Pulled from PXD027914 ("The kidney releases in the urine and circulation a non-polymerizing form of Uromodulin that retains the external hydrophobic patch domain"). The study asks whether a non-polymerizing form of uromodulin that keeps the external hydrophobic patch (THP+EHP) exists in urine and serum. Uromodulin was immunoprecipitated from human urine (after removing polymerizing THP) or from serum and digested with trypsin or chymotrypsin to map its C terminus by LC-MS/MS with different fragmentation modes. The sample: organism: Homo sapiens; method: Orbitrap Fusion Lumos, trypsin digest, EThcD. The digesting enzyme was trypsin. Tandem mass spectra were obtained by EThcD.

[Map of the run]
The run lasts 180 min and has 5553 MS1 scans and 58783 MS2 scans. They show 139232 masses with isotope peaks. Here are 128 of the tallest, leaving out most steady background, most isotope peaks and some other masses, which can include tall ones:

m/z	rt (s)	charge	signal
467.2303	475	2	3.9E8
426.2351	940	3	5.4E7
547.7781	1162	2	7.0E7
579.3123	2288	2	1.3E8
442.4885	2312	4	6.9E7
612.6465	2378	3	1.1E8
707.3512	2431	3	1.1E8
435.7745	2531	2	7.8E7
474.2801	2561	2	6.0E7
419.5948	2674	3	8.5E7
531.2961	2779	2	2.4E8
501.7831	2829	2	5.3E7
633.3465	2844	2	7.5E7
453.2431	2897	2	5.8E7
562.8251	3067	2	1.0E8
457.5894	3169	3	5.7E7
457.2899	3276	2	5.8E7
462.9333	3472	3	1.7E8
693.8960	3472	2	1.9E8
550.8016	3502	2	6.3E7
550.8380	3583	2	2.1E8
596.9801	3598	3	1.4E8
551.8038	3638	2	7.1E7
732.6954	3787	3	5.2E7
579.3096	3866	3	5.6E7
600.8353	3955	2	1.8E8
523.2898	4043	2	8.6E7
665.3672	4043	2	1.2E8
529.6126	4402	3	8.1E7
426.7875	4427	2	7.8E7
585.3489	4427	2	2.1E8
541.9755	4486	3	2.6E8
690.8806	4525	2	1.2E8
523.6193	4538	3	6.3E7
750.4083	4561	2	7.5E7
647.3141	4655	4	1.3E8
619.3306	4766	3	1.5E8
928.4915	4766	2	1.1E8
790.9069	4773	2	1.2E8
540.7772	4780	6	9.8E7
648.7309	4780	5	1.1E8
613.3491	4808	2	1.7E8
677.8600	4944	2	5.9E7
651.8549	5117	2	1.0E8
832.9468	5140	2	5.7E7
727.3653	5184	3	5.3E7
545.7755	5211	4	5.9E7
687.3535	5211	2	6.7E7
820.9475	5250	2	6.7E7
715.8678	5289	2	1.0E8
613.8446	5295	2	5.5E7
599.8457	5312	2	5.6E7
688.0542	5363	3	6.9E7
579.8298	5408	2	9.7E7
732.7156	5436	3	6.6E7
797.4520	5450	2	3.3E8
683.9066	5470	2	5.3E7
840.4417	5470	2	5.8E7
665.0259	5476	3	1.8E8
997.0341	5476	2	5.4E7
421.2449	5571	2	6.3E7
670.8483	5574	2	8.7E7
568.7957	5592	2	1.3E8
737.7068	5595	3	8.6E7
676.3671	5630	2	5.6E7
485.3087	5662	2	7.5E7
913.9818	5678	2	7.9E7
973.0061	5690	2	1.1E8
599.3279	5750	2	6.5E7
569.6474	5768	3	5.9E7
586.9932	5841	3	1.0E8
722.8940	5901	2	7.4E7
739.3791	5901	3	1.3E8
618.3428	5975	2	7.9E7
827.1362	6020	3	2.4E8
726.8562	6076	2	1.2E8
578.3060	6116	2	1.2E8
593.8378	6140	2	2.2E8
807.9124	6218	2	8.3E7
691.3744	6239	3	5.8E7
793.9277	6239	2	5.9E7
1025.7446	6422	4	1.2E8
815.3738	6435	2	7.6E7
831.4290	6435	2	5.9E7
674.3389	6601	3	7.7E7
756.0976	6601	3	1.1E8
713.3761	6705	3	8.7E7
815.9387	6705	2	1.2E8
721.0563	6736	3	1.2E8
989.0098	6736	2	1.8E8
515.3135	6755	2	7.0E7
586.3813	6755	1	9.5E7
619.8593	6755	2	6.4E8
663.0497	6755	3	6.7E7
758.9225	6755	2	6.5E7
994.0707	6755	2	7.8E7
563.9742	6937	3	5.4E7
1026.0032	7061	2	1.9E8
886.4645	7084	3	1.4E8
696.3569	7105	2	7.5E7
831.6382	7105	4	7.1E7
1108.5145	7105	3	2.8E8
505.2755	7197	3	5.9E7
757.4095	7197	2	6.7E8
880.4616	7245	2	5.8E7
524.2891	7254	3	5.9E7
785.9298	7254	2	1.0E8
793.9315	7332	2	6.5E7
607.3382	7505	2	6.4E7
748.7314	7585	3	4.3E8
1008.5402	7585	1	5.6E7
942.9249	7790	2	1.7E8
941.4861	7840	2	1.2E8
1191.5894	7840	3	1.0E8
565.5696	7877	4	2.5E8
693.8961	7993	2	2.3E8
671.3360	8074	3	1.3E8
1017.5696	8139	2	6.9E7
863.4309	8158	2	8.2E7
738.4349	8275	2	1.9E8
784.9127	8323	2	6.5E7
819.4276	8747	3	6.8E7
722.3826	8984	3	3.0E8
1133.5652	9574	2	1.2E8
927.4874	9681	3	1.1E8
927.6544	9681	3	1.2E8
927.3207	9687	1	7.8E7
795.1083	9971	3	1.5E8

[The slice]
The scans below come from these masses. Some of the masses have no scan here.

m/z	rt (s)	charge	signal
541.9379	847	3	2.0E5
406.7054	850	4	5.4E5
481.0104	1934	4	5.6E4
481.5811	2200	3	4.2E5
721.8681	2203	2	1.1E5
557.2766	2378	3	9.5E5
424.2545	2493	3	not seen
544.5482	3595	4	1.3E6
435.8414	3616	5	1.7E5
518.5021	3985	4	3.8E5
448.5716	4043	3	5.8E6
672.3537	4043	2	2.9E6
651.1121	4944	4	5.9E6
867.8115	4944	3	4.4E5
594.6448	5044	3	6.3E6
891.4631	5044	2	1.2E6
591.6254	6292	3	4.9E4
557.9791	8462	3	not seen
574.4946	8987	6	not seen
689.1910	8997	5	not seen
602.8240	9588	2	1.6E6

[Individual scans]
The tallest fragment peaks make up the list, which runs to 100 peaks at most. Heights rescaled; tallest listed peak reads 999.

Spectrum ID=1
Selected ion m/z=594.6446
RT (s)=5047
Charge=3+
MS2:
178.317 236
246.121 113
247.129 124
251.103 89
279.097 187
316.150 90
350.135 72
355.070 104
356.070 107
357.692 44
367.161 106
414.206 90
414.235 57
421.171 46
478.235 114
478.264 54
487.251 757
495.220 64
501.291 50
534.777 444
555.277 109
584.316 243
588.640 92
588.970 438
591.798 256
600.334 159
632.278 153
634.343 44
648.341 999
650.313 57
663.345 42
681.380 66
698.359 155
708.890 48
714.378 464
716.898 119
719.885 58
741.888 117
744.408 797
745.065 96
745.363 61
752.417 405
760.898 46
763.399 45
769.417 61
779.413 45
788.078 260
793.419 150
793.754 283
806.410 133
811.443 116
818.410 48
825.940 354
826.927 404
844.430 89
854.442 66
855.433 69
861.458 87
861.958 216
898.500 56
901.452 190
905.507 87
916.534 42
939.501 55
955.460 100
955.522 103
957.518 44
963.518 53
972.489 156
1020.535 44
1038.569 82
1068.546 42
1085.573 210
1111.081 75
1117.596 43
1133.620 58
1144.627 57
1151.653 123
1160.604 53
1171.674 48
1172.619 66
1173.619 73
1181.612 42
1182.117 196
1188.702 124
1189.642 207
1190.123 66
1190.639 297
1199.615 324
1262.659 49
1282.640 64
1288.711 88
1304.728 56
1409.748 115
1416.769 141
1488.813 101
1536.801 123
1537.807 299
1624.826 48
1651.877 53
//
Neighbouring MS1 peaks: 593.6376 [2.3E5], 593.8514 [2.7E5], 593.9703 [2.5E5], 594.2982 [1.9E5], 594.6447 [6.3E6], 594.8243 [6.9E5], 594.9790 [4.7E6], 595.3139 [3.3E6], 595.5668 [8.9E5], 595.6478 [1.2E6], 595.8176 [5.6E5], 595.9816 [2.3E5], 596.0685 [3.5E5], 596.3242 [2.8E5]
Fragment annotation: 246.121 z2 | 247.129 z2+H | 251.103 a2 | 279.097 b2 | 350.135 b3 | 357.692 y6++ | 367.161 c3 | 414.206 b8++ | 414.235 y7++ | 421.171 b4 | 478.235 b10++ | 478.264 y9++ | 487.251 y4 | 495.220 c5 | 534.777 b11++ | 584.316 z5 | 588.640 prec-H2O+++ | 588.970 prec-NH3+++ | 591.798 b12++ | 600.334 y5 | 632.278 c6 | 648.341 b13++ | 681.380 y13++ | 698.359 z6 | 708.890 z14++ | 714.378 y6 | 716.898 y14++ | 744.408 z15++ | 745.363 c7 | 752.417 y15++ | 760.898 b15++ | 769.417 c15++ | 811.443 z7 | 818.410 b16++ | 825.940 z16++ | 826.927 c16++ | 844.430 c8 | 898.500 y8 | 901.452 c9 | 939.501 z9 | 955.460 b10 | 955.522 y9 | 972.489 c10 | 1038.569 z10 | 1068.546 b11 | 1085.573 c11 | 1151.653 z11 | 1199.615 c12 | 1288.711 z12 | 1304.728 y12 | 1409.748 c14 | 1416.769 z14 | 1488.813 z15+H | 1536.801 c15-H | 1537.807 c15 | 1651.877 z16+H
Proposed peptide: DYAAGHIVGAINIPQDK [90%] or DYAAGHIVGALNIPQDK [10%]

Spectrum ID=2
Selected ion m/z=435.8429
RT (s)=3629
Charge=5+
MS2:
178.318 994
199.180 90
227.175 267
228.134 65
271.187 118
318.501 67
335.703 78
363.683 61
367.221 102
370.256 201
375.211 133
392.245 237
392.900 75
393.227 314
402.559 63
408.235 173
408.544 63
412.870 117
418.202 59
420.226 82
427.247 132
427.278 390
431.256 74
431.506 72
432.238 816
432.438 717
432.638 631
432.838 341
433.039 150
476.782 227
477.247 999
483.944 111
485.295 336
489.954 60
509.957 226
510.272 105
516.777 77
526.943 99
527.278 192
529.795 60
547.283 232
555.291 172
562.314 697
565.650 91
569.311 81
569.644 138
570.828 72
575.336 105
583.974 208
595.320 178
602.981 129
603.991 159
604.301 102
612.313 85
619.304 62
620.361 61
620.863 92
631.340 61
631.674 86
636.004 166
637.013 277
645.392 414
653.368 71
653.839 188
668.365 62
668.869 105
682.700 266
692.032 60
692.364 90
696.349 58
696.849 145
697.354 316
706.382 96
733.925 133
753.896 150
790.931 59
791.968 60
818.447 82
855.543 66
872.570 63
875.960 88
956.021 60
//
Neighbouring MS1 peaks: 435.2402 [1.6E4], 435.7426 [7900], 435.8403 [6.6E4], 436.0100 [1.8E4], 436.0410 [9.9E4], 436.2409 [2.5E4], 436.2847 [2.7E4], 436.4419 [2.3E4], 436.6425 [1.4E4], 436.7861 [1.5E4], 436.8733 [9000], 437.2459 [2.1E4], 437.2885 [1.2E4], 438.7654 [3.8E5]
Fragment annotation: 228.134 internal NI | 271.187 c2 | 318.501 y8+++ | 335.703 c6++ | 363.683 y6++ | 367.221 z3 | 370.256 c3 | 375.211 b11+++ | 392.245 c7++ | 393.227 b4-NH3 | 408.235 b12+++ | 408.544 y11+++ | 420.226 y7++ | 427.247 b8++ | 427.278 c4 | 432.238 prec-H2O^5 | 432.438 prec-NH3^5 | 432.638 prec-NH3^5 iso1 | 432.838 prec-NH3^5 iso2 | 433.039 prec-NH3^5 iso3 | 476.782 b9++ | 477.247 y8++ | 483.944 b14+++ | 485.295 c9++ | 547.283 z10++ | 555.291 y10++ | 562.314 b11++ | 565.650 c16+++ | 570.828 c11++ | 583.974 z16+++ | 595.320 y5 | 602.981 z17+++ | 603.991 c17+++ | 604.301 z11++ | 612.313 y11++ | 620.361 c12++ | 620.863 c12++ iso1 | 631.340 b18+++ | 631.674 b18+++ iso1 | 636.004 z18+++ | 637.013 c18+++ | 653.368 b6 | 653.839 z12++ | 668.869 b13++ | 682.700 c19+++ | 696.849 y13-NH3++ | 697.354 z13++ | 733.925 c14++ | 753.896 z14++ | 790.931 b15++
Proposed peptide: RPVGDKLSVNGVNIMPDVHK [90%]

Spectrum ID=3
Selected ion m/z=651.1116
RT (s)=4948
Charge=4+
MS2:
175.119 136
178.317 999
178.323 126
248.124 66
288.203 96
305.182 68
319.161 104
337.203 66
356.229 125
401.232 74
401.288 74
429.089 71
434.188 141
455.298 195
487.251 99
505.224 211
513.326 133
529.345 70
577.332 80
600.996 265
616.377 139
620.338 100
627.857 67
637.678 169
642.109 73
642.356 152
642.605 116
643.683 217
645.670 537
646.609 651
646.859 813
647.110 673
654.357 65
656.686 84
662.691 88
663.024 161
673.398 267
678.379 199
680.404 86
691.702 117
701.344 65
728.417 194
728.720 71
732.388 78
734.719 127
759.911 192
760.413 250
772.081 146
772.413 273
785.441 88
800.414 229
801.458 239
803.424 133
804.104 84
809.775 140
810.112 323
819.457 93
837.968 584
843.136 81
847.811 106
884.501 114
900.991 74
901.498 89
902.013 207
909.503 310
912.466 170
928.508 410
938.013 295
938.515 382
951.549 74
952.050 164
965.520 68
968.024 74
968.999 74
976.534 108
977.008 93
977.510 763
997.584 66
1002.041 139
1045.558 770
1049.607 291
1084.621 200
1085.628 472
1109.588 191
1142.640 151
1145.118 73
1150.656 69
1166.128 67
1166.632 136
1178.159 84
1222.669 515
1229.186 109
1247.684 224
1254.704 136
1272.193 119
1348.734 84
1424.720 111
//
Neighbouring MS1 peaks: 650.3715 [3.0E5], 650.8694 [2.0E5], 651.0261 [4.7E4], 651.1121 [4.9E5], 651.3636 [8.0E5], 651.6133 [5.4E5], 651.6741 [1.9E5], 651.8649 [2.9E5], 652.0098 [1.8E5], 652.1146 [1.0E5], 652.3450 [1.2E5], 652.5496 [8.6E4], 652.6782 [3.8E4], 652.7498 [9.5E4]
Fragment annotation: 175.119 y1 | 248.124 c2 | 288.203 y2 | 319.161 c3 | 337.203 y6++ | 401.232 y8++ | 401.288 y3 | 434.188 c4 | 455.298 internal KKPT | 505.224 c5 | 513.326 z4 | 529.345 y4 | 577.332 c11++ | 600.996 b17+++ | 616.377 y5 | 627.857 c12++ | 643.683 b19+++ | 646.609 prec-H2O++++ | 646.859 prec-NH3++++ | 647.110 prec-NH3++++ iso1 | 662.691 b20+++ | 663.024 b20+++ iso1 | 673.398 y6 | 678.379 c13++ | 691.702 b21+++ | 701.344 c7 | 728.417 z7 | 759.911 c14++ | 760.413 c14++ iso1 | 772.081 b23+++ | 772.413 b23+++ iso1 | 785.441 z8 | 800.414 c8 | 801.458 y8 | 803.424 c15++ | 809.775 b24+++ | 810.112 b24+++ iso1 | 819.457 z24+++ | 837.968 z16++ | 884.501 z9 | 900.991 b17++ | 901.498 b17++ iso1 | 902.013 z17++ | 909.503 c17++ | 928.508 c9 | 938.013 c18++ | 938.515 c18++ iso1 | 951.549 z18++ | 952.050 z18++ iso1 | 997.584 z10 | 1002.041 c20++ | 1045.558 c21++ | 1049.607 z20++ | 1084.621 z11 | 1085.628 z11+H | 1109.588 c22++ | 1142.640 z22++ | 1150.656 y22++ | 1166.128 c23++ | 1166.632 c23++ iso1 | 1178.159 z23++ | 1222.669 c24++ | 1247.684 z12 | 1254.704 c12 | 1348.734 z13
Proposed peptide: ETADAVPVKKPTTYSIVGAGSQILR [99%]

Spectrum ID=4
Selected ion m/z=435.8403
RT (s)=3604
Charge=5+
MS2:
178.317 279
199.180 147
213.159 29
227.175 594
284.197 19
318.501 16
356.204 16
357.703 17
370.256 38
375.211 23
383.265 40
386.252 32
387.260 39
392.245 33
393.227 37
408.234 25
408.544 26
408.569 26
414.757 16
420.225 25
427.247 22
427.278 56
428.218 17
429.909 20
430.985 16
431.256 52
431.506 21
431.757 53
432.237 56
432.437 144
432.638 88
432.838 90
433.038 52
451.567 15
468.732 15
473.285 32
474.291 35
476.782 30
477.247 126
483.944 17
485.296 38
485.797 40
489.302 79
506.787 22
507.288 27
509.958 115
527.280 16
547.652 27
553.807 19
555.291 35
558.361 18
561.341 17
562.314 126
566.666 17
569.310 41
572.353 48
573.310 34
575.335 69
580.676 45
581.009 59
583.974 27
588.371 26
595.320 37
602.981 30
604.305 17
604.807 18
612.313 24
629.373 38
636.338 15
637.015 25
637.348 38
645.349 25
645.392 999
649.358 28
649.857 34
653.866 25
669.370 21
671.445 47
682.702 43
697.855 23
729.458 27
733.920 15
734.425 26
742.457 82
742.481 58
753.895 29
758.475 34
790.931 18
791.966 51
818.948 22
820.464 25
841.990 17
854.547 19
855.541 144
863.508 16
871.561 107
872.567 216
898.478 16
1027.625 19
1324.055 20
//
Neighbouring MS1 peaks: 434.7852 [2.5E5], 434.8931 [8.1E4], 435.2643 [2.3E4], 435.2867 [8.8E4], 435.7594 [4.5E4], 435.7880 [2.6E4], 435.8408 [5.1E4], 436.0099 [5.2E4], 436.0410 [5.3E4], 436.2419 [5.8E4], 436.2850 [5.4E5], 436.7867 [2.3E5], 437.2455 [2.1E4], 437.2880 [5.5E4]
The same precursor as scan 2 and at about the same time. Shared peaks include scan 2's y8+++, y10++, y11++, y11+++, z11++, z14++, z16+++ and z17+++.
Fragment annotation: 318.501 y8+++ | 356.204 b10+++ | 370.256 c3 | 375.211 b11+++ | 392.245 c7++ | 393.227 b4-NH3 | 408.234 b12+++ | 408.544 y11+++ | 408.569 b12+++ iso1 | 420.225 y7++ | 427.247 b8++ | 427.278 c4 | 432.237 prec-H2O^5 | 432.437 prec-NH3^5 | 432.638 prec-NH3^5 iso1 | 432.838 prec-NH3^5 iso2 | 433.038 prec-NH3^5 iso3 | 468.732 y8-NH3++ | 476.782 b9++ | 477.247 y8++ | 483.944 b14+++ | 485.296 c9++ | 485.797 c9++ iso1 | 555.291 y10++ | 562.314 b11++ | 583.974 z16+++ | 595.320 y5 | 602.981 z17+++ | 604.305 z11++ | 604.807 z11++ iso1 | 612.313 y11++ | 637.015 c18+++ | 637.348 c18+++ iso1 | 682.702 c19+++ | 733.920 c14++ | 734.425 c14++ iso1 | 753.895 z14++ | 790.931 b15++
Proposed peptide: RPVGDKLSVNGVNIMPDVHK [98%]

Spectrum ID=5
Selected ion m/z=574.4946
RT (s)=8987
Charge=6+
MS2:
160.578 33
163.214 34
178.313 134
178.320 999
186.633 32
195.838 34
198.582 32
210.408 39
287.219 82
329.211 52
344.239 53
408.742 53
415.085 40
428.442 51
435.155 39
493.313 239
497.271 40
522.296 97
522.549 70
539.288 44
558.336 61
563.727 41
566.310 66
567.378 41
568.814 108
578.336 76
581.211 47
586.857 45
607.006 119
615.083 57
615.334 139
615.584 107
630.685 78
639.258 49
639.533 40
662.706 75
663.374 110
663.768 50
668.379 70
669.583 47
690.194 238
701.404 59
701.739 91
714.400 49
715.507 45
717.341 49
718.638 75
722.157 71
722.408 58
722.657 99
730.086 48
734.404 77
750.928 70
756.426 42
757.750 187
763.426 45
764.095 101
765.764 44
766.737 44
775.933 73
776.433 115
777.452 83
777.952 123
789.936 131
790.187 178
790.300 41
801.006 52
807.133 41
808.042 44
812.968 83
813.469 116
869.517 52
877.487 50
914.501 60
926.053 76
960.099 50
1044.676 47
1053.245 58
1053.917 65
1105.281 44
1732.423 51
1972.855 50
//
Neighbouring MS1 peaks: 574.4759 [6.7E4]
Fragment annotation: 287.219 c2 | 329.211 y9+++ | 344.239 c3 | 493.313 y9++ | 558.336 c5 | 607.006 c16+++ | 630.685 c17+++ | 662.706 b18+++ | 668.379 c18+++ | 701.404 c19+++ | 701.739 c19+++ iso1 | 730.086 z20+++ | 757.750 b21+++ | 763.426 c21+++ | 777.452 z14++ | 777.952 z14++ iso1 | 812.968 z15++ | 813.469 z15++ iso1 | 869.517 z16++ | 926.053 z17++
Proposed peptide: LRGDVKEEPLTEAHILALVDAWPPALLPHLK [60%] or LRGDVKEEPLTEAHLLALVDAWPPALLPHLK [25%]

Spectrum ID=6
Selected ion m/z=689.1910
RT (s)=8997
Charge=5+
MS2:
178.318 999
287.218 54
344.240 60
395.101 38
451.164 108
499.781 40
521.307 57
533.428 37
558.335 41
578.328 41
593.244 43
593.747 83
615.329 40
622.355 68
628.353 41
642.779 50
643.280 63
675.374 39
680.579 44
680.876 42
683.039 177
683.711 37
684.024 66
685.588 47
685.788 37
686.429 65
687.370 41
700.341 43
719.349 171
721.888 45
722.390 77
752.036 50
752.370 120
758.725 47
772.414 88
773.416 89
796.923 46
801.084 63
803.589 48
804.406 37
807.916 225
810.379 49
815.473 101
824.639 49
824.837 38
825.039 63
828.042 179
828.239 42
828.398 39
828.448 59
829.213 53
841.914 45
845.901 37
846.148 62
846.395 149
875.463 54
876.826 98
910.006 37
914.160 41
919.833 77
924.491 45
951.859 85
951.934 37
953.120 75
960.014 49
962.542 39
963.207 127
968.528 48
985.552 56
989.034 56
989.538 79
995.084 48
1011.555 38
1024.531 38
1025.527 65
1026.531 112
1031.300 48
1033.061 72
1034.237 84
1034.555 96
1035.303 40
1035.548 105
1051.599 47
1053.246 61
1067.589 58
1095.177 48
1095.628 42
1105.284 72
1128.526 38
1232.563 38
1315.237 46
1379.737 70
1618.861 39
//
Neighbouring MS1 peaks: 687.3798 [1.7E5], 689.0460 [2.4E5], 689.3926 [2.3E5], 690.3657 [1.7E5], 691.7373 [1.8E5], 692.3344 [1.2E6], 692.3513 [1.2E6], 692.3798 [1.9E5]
Fragment annotation: 287.218 c2 | 344.240 c3 | 558.335 c5 | 628.353 c11++ | 685.588 prec-H2O^5 | 685.788 prec-NH3^5 | 686.429 c6 | 796.923 c14++ | 815.473 c7 | 876.826 z24+++ | 910.006 c16++ | 919.833 z25+++ | 962.542 z26+++ | 1024.531 b9 | 1051.599 c19++
Proposed peptide: LRGDVKEEPLTEAHILALVDAWPPALLPHLK [60%] or LRGDVKEEPLTEAHLLALVDAWPPALLPHLK [25%]

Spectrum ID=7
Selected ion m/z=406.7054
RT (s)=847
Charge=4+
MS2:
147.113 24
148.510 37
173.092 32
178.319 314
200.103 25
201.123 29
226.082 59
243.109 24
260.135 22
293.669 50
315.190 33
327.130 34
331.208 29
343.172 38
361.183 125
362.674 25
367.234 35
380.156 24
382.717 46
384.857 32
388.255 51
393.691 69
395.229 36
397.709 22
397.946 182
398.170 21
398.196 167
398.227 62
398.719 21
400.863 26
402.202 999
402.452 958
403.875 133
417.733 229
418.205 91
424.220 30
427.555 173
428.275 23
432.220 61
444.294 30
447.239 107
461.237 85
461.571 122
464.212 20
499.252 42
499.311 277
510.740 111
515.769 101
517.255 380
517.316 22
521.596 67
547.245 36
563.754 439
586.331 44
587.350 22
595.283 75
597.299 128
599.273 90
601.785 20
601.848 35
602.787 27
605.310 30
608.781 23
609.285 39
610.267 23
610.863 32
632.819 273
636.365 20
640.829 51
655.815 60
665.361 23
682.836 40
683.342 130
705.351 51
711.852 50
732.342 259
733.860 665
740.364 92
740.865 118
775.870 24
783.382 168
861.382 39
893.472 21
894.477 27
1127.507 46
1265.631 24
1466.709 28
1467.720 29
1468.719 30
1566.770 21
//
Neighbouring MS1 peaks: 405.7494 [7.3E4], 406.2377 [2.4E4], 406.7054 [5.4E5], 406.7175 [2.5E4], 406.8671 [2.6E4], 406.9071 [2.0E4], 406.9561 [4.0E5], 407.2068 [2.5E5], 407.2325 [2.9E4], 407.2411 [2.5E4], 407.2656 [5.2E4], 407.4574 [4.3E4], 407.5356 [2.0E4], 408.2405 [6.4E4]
Fragment annotation: 173.092 internal TA | 226.082 b2-NH3 | 243.109 b2 | 260.135 c2 | 315.190 z3 | 327.130 b3-NH3 | 331.208 y3 | 361.183 c3 | 382.717 z8++ | 398.170 b4-NH3 | 402.202 prec-H2O++++ | 402.452 prec-NH3++++ | 403.875 y11+++ | 427.555 y12+++ | 428.275 z4 | 432.220 c4 | 444.294 y4 | 447.239 z9++ | 461.237 y13+++ | 461.571 y13+++ iso1 | 499.252 y14+++ | 499.311 z5 | 515.769 z10++ | 563.754 c10++ | 595.283 c5 | 597.299 z11++ | 599.273 c11++ | 605.310 y11++ | 632.819 z12++ | 636.365 z6 | 640.829 y12++ | 655.815 c12++ | 682.836 y13-NH3++ | 683.342 z13++ | 705.351 c13++ | 732.342 c6 | 733.860 c14++ | 740.364 z14++ | 740.865 z14++ iso1 | 861.382 c7 | 893.472 z9 | 894.477 z9+H | 1265.631 z12+H | 1466.709 c14 | 1467.720 c14 iso1 | 1468.719 c14 iso2
Proposed peptide: QNTAYHEAGHAIVGR [99%]

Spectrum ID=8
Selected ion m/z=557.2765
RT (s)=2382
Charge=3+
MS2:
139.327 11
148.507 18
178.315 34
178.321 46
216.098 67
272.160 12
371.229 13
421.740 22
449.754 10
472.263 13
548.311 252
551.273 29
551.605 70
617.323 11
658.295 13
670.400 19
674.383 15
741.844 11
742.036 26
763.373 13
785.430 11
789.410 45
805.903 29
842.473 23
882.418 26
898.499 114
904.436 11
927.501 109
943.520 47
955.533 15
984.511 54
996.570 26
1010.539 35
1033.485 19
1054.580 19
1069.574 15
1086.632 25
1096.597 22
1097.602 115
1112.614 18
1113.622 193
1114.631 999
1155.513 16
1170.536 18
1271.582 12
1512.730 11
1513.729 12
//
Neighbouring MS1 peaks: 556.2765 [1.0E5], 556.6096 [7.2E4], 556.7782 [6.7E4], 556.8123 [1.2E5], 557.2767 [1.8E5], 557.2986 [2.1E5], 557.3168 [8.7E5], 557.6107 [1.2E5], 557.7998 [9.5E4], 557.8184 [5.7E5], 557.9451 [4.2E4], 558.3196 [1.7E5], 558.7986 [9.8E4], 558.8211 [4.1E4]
Fragment annotation: 551.273 prec-H2O+++ | 551.605 prec-NH3+++ | 658.295 y12++ | 674.383 c7 | 763.373 z14++ | 789.410 c8 | 882.418 z7 | 904.436 c9 | 1033.485 c10 | 1155.513 z10 | 1170.536 c11 | 1271.582 c12 | 1512.730 c14 | 1513.729 c14 iso1
Proposed peptide: QLLGSASDDEHTQLR [90%]

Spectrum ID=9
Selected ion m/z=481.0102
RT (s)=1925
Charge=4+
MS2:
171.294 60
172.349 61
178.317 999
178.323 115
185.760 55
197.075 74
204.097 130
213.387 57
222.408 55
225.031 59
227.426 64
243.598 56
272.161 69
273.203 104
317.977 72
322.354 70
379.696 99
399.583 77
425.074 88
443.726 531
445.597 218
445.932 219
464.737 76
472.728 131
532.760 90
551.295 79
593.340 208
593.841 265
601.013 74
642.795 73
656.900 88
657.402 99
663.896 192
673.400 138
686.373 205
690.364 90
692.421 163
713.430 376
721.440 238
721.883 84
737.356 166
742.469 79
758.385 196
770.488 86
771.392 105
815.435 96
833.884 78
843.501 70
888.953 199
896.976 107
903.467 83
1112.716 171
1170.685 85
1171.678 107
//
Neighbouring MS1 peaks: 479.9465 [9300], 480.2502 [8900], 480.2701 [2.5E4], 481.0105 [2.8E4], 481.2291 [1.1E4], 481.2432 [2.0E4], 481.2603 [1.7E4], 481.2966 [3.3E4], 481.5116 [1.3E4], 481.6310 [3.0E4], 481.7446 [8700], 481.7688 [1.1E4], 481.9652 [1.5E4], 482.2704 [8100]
Fragment annotation: nothing assigned
Proposed peptide: unidentified

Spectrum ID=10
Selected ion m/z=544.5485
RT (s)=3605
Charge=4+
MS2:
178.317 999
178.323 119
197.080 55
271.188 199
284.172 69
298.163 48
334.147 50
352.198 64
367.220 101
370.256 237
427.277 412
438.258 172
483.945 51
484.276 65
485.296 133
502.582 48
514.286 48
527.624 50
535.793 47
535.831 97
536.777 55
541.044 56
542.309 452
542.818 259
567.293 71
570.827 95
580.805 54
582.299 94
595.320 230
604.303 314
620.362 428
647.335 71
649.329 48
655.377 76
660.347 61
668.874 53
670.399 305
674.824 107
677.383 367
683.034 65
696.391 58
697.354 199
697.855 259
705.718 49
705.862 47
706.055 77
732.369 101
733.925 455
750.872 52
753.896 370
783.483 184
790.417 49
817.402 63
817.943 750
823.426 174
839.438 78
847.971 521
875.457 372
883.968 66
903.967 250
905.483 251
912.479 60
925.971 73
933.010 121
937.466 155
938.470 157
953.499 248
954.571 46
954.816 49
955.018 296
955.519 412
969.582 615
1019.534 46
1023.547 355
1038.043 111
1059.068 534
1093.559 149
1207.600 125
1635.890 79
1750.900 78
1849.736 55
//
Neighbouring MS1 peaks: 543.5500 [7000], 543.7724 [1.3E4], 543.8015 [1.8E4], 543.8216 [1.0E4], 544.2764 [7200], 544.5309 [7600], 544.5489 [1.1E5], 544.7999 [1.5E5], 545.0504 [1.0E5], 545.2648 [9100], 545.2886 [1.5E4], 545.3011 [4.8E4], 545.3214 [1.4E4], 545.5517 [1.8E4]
Same neutral mass as scan 4, at another charge and at about the same time. Recurring here: that scan's b14+++, c3, c4, c9++, c14++, y5, z11++ and z14++.
Fragment annotation: 271.188 c2 | 284.172 y2 | 298.163 y5++ | 367.220 z3 | 370.256 c3 | 427.277 c4 | 483.945 b14+++ | 484.276 b14+++ iso1 | 485.296 c9++ | 527.624 b15+++ | 542.309 c5 | 570.827 c11++ | 595.320 y5 | 604.303 z11++ | 620.362 c12++ | 668.874 b13++ | 670.399 c6 | 677.383 c13++ | 697.354 z13++ | 697.855 z13++ iso1 | 733.925 c14++ | 753.896 z14++ | 783.483 c7 | 817.943 z15++ | 823.426 z7 | 839.438 y7 | 847.971 c16++ | 875.457 z16++ | 903.967 z17++ | 905.483 c17++ | 937.466 z8 | 938.470 z8+H | 955.018 c18++ | 955.519 c18++ iso1 | 969.582 c9 | 1023.547 c19++ | 1093.559 z10 | 1207.600 z11 | 1635.890 z15+H
Proposed peptide: RPVGDKLSVNGVNIMPDVHK [99%]

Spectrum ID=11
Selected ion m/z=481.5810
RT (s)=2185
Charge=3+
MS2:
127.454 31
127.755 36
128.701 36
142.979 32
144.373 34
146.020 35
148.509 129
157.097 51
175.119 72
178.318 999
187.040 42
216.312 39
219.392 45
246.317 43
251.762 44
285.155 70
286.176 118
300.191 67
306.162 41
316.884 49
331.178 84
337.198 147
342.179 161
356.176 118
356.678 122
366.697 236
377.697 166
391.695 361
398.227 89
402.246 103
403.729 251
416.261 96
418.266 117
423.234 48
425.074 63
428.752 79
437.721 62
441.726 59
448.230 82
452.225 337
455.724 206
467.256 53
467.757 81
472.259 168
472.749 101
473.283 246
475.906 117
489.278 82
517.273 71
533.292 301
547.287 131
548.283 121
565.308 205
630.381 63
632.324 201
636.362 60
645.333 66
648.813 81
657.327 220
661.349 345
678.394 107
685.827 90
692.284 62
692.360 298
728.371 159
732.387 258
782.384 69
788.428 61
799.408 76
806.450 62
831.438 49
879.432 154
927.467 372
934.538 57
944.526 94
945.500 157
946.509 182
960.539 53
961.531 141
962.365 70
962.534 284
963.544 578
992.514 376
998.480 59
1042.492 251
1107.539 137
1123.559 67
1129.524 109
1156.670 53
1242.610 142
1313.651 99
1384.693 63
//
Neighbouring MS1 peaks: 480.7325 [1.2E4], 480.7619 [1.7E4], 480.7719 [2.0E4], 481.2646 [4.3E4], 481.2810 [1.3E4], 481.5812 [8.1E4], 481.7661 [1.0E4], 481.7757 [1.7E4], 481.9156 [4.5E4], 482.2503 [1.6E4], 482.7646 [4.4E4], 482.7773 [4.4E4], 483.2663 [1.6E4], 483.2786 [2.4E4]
Fragment annotation: 331.178 y6++ | 337.198 c2 | 356.176 b5++ | 366.697 y7++ | 391.695 b6++ | 402.246 z4 | 418.266 y4 | 448.230 y8++ | 452.225 c3 | 455.724 b7++ | 475.906 prec-NH3+++ | 517.273 z5 | 533.292 y5 | 548.283 b4 | 565.308 c4 | 632.324 z11++ | 645.333 z6 | 648.813 b11++ | 657.327 c11++ | 661.349 y6 | 728.371 c5 | 732.387 y7 | 782.384 b6 | 799.408 c6 | 879.432 z8 | 927.467 c7 | 992.514 z9 | 1042.492 c8 | 1107.539 z10 | 1123.559 y10 | 1129.524 c9 | 1242.610 c10 | 1313.651 c11
Proposed peptide: YRDLYAQDSIAK [99%]
Probable second peptide in the scan: GVQYVLQR, charge 2, m/z 481.77; its peaks: 157.097 b2 | 175.119 y1 | 285.155 b3 | 416.261 y3 | 547.287 b5 | 678.394 y5 | 788.428 b7 | 806.450 y6

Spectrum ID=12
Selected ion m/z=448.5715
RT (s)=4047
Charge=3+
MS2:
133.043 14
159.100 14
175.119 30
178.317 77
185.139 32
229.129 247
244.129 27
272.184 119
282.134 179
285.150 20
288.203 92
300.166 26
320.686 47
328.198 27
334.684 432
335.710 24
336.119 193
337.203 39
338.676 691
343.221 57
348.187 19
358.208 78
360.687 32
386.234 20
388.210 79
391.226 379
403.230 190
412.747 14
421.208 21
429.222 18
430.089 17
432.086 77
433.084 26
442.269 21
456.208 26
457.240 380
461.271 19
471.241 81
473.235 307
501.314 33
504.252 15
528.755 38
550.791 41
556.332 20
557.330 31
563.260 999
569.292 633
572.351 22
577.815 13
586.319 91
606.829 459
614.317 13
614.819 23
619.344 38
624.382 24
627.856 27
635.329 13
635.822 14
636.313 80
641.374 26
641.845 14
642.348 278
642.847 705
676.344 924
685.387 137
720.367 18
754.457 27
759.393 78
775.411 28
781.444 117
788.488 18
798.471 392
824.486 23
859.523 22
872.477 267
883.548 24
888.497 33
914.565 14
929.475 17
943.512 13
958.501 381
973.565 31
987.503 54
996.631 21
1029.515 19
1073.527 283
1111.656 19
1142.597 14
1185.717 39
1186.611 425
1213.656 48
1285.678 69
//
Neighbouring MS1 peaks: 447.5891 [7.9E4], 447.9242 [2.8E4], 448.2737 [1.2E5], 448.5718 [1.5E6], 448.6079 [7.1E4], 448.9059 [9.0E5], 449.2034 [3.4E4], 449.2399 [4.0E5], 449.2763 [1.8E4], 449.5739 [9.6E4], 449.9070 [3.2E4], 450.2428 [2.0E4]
Fragment annotation: 133.043 Imm-C(cam) | 159.100 z1 | 175.119 y1 | 244.129 b2 | 272.184 z2 | 282.134 y4++ | 285.150 b5++ | 288.203 y2 | 334.684 b6++ | 338.676 y5++ | 358.208 c3 | 388.210 y6++ | 391.226 b7++ | 403.230 y3 | 456.208 b4 | 471.241 b8++ | 473.235 c4 | 528.755 b9++ | 550.791 y9++ | 563.260 y4 | 569.292 b5 | 586.319 c5 | 606.829 z10++ | 676.344 y5 | 685.387 c6 | 759.393 z6 | 775.411 y6 | 781.444 b7 | 798.471 c7 | 872.477 z7 | 888.497 y7 | 958.501 c8 | 987.503 z8 | 1073.527 c9 | 1186.611 c10 | 1213.656 z10+H
Proposed peptide: DKPDLVIC(+57.02)DLR [99%]

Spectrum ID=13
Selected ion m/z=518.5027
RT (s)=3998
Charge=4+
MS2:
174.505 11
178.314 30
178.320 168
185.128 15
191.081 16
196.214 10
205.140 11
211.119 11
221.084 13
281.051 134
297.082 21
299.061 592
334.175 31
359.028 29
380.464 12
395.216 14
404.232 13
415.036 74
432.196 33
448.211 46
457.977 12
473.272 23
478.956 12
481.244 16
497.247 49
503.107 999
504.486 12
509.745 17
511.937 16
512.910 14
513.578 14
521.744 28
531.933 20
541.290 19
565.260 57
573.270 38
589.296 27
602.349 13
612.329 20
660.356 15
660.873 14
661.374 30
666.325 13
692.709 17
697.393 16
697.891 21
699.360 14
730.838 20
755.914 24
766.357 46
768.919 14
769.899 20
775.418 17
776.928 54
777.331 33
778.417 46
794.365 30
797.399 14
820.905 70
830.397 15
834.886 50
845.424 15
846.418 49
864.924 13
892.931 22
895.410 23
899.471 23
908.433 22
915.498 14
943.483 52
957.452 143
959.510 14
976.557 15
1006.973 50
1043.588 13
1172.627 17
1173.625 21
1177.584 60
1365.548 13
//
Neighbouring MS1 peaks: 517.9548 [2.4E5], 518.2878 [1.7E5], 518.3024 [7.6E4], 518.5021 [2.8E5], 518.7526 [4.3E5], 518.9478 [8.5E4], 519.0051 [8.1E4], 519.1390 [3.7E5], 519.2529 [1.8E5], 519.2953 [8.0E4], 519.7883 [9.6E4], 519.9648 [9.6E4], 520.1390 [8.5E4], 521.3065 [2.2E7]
Fragment annotation: 404.232 c3 | 432.196 z4 | 448.211 y4 | 521.744 z9++ | 541.290 c4 | 565.260 z10++ | 573.270 y10++ | 589.296 c10++ | 612.329 c5 | 699.360 c6 | 730.838 z13++ | 766.357 z14++ | 794.365 z7 | 820.905 c14++ | 830.397 c7 | 834.886 z15++ | 892.931 c16++ | 895.410 z8 | 943.483 c8 | 957.452 c17++ | 1177.584 c10
Proposed peptide: LC(+57.02)LHASMLSFTHPQSGER [99%]

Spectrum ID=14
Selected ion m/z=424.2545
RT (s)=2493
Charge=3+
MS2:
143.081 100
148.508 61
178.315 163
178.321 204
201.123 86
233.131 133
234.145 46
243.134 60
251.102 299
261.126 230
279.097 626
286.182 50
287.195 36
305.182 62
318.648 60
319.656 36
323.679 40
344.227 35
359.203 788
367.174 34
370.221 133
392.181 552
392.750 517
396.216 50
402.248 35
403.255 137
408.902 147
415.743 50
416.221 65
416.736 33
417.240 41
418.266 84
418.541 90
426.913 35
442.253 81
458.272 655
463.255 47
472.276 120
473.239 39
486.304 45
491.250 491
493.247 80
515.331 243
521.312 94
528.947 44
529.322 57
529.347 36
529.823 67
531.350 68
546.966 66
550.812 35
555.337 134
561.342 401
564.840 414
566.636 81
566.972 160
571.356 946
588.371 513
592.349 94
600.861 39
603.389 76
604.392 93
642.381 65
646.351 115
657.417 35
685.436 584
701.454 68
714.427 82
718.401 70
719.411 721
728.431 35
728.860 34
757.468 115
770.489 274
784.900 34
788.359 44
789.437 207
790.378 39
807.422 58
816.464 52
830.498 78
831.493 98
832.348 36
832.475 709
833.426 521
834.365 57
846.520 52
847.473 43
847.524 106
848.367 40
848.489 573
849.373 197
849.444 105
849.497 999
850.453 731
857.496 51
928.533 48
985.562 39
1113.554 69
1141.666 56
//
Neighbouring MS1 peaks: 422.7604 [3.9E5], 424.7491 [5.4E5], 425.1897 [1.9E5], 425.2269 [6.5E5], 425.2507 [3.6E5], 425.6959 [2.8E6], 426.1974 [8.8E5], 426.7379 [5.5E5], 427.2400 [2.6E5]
Fragment annotation: 143.081 b2 | 287.195 z2 | 344.227 c4 | 486.304 c6 | 521.312 z10++ | 529.322 y10++ | 529.823 y10++ iso1 | 564.840 y11++ | 592.349 z12++ | 657.417 z6 | 728.431 c8 | 857.496 z8 | 928.533 z9 | 985.562 c11 | 1141.666 c12
Proposed peptide: AAALAAEITGVRK [90%]
Probable second peptide in the scan: M(+15.99)LGLLASK, charge 2, m/z 424.75; its peaks: 234.145 y2 | 261.126 b2 | 305.182 y3 | 418.266 y4 | 531.350 y5 | 588.371 y6 | 701.454 y7

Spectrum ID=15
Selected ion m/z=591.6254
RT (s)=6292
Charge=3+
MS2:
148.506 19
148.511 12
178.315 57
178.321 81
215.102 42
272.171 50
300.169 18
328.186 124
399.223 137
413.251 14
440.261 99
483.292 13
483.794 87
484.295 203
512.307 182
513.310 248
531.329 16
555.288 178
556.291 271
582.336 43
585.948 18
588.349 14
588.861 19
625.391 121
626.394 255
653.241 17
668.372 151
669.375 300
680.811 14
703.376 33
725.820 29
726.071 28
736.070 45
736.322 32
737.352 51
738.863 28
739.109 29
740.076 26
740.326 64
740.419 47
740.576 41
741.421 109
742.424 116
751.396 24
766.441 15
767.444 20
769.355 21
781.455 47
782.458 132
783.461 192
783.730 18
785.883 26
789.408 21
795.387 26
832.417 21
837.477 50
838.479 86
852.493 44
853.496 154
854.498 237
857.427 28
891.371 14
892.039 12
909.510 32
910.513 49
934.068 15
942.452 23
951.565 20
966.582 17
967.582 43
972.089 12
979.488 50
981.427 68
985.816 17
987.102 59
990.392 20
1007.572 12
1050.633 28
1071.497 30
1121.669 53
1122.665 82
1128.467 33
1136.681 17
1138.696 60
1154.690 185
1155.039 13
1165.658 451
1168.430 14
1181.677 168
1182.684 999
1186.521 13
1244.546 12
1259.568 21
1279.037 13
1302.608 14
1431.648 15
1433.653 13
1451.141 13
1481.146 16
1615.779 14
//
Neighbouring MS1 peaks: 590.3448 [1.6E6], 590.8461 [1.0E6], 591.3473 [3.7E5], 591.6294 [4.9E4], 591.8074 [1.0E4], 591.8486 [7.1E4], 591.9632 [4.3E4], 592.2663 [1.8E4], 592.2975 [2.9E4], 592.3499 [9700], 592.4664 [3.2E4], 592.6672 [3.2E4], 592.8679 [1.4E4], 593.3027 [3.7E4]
Fragment annotation: 272.171 a2 | 300.169 b2 | 413.251 b3 | 531.329 c4 | 585.948 prec-NH3+++ | 588.349 c5 | 680.811 y12++ | 703.376 c6 | 737.352 y13++ | 785.883 z14++ | 795.387 z7 | 832.417 c7 | 942.452 z8 | 979.488 c8 | 1071.497 z9 | 1186.521 z10 | 1244.546 z11+H | 1259.568 y11 | 1302.608 c11 | 1431.648 c12 | 1615.779 c14
Proposed peptide: WLLTGDEFDAHEALR [90%]
Probable second peptide in the scan: DVIAILDPAPR, charge 2, m/z 590.34; its peaks: 215.102 b2 | 328.186 b3 | 399.223 b4 | 440.261 y4 | 512.307 b5 | 555.288 y5 | 625.391 b6 | 668.372 y6 | 740.419 b7 | 781.455 y7 | 852.493 y8

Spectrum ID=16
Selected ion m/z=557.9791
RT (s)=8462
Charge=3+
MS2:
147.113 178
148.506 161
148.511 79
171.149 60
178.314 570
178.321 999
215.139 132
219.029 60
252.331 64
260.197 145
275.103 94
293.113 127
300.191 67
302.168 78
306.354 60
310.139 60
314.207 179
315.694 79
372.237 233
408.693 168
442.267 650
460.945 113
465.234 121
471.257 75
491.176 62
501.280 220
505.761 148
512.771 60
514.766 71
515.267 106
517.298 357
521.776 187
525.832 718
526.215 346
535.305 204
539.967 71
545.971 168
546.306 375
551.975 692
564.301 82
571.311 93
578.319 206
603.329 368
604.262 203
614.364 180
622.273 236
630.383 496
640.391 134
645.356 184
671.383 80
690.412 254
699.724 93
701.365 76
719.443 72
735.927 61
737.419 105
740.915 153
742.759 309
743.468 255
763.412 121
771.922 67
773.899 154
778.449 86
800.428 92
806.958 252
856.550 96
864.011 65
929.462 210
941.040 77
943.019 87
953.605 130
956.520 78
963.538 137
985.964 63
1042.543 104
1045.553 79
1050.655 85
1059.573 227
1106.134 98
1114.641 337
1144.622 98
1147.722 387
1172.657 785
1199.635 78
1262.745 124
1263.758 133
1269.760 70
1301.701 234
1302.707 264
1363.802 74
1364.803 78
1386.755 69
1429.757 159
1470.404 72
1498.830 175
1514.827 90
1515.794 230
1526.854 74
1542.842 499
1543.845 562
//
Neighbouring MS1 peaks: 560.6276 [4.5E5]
Fragment annotation: 147.113 y1 | 260.197 y2 | 275.103 b2-H2O | 293.113 b2 | 310.139 c2 | 315.694 y5++ | 372.237 z3 | 491.176 b4-H2O | 501.280 z4 | 517.298 y4 | 525.832 y9++ | 526.215 c4 | 551.975 prec-H2O+++ | 604.262 b5-H2O | 614.364 z5 | 622.273 b5 | 630.383 y5 | 690.412 y12++ | 743.468 y6 | 856.550 y7 | 929.462 b8 | 953.605 y8 | 1042.543 b9 | 1050.655 y9 | 1059.573 c9 | 1147.722 z10 | 1172.657 c10 | 1262.745 z11 | 1263.758 z11+H | 1301.701 c11 | 1302.707 c11 iso1 | 1363.802 z12 | 1364.803 z12+H | 1429.757 c12 | 1526.854 z13 | 1542.842 c13 | 1543.845 c13 iso1
Proposed peptide: EYTDLPPLLLEQIK [99%]

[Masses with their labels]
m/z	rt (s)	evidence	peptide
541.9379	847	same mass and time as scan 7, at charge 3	QNTAYHEAGHAIVGR
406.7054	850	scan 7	QNTAYHEAGHAIVGR
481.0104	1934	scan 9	unknown
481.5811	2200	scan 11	YRDLYAQDSIAK
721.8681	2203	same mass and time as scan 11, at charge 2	YRDLYAQDSIAK
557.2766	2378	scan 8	QLLGSASDDEHTQLR
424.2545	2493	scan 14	AAALAAEITGVRK
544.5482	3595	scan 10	RPVGDKLSVNGVNIMPDVHK
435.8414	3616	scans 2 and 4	RPVGDKLSVNGVNIMPDVHK
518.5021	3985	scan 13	LC(+57.02)LHASMLSFTHPQSGER
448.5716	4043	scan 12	DKPDLVIC(+57.02)DLR
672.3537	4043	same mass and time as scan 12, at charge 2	DKPDLVIC(+57.02)DLR
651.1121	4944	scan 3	ETADAVPVKKPTTYSIVGAGSQILR
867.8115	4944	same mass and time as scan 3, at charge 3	ETADAVPVKKPTTYSIVGAGSQILR
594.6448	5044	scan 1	DYAAGHIVGAINIPQDK
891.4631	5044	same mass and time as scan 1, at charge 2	DYAAGHIVGAINIPQDK
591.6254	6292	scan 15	WLLTGDEFDAHEALR
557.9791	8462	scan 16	EYTDLPPLLLEQIK
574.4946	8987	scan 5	LRGDVKEEPLTEAHILALVDAWPPALLPHLK (I or L uncertain)
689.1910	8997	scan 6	LRGDVKEEPLTEAHILALVDAWPPALLPHLK (I or L uncertain)
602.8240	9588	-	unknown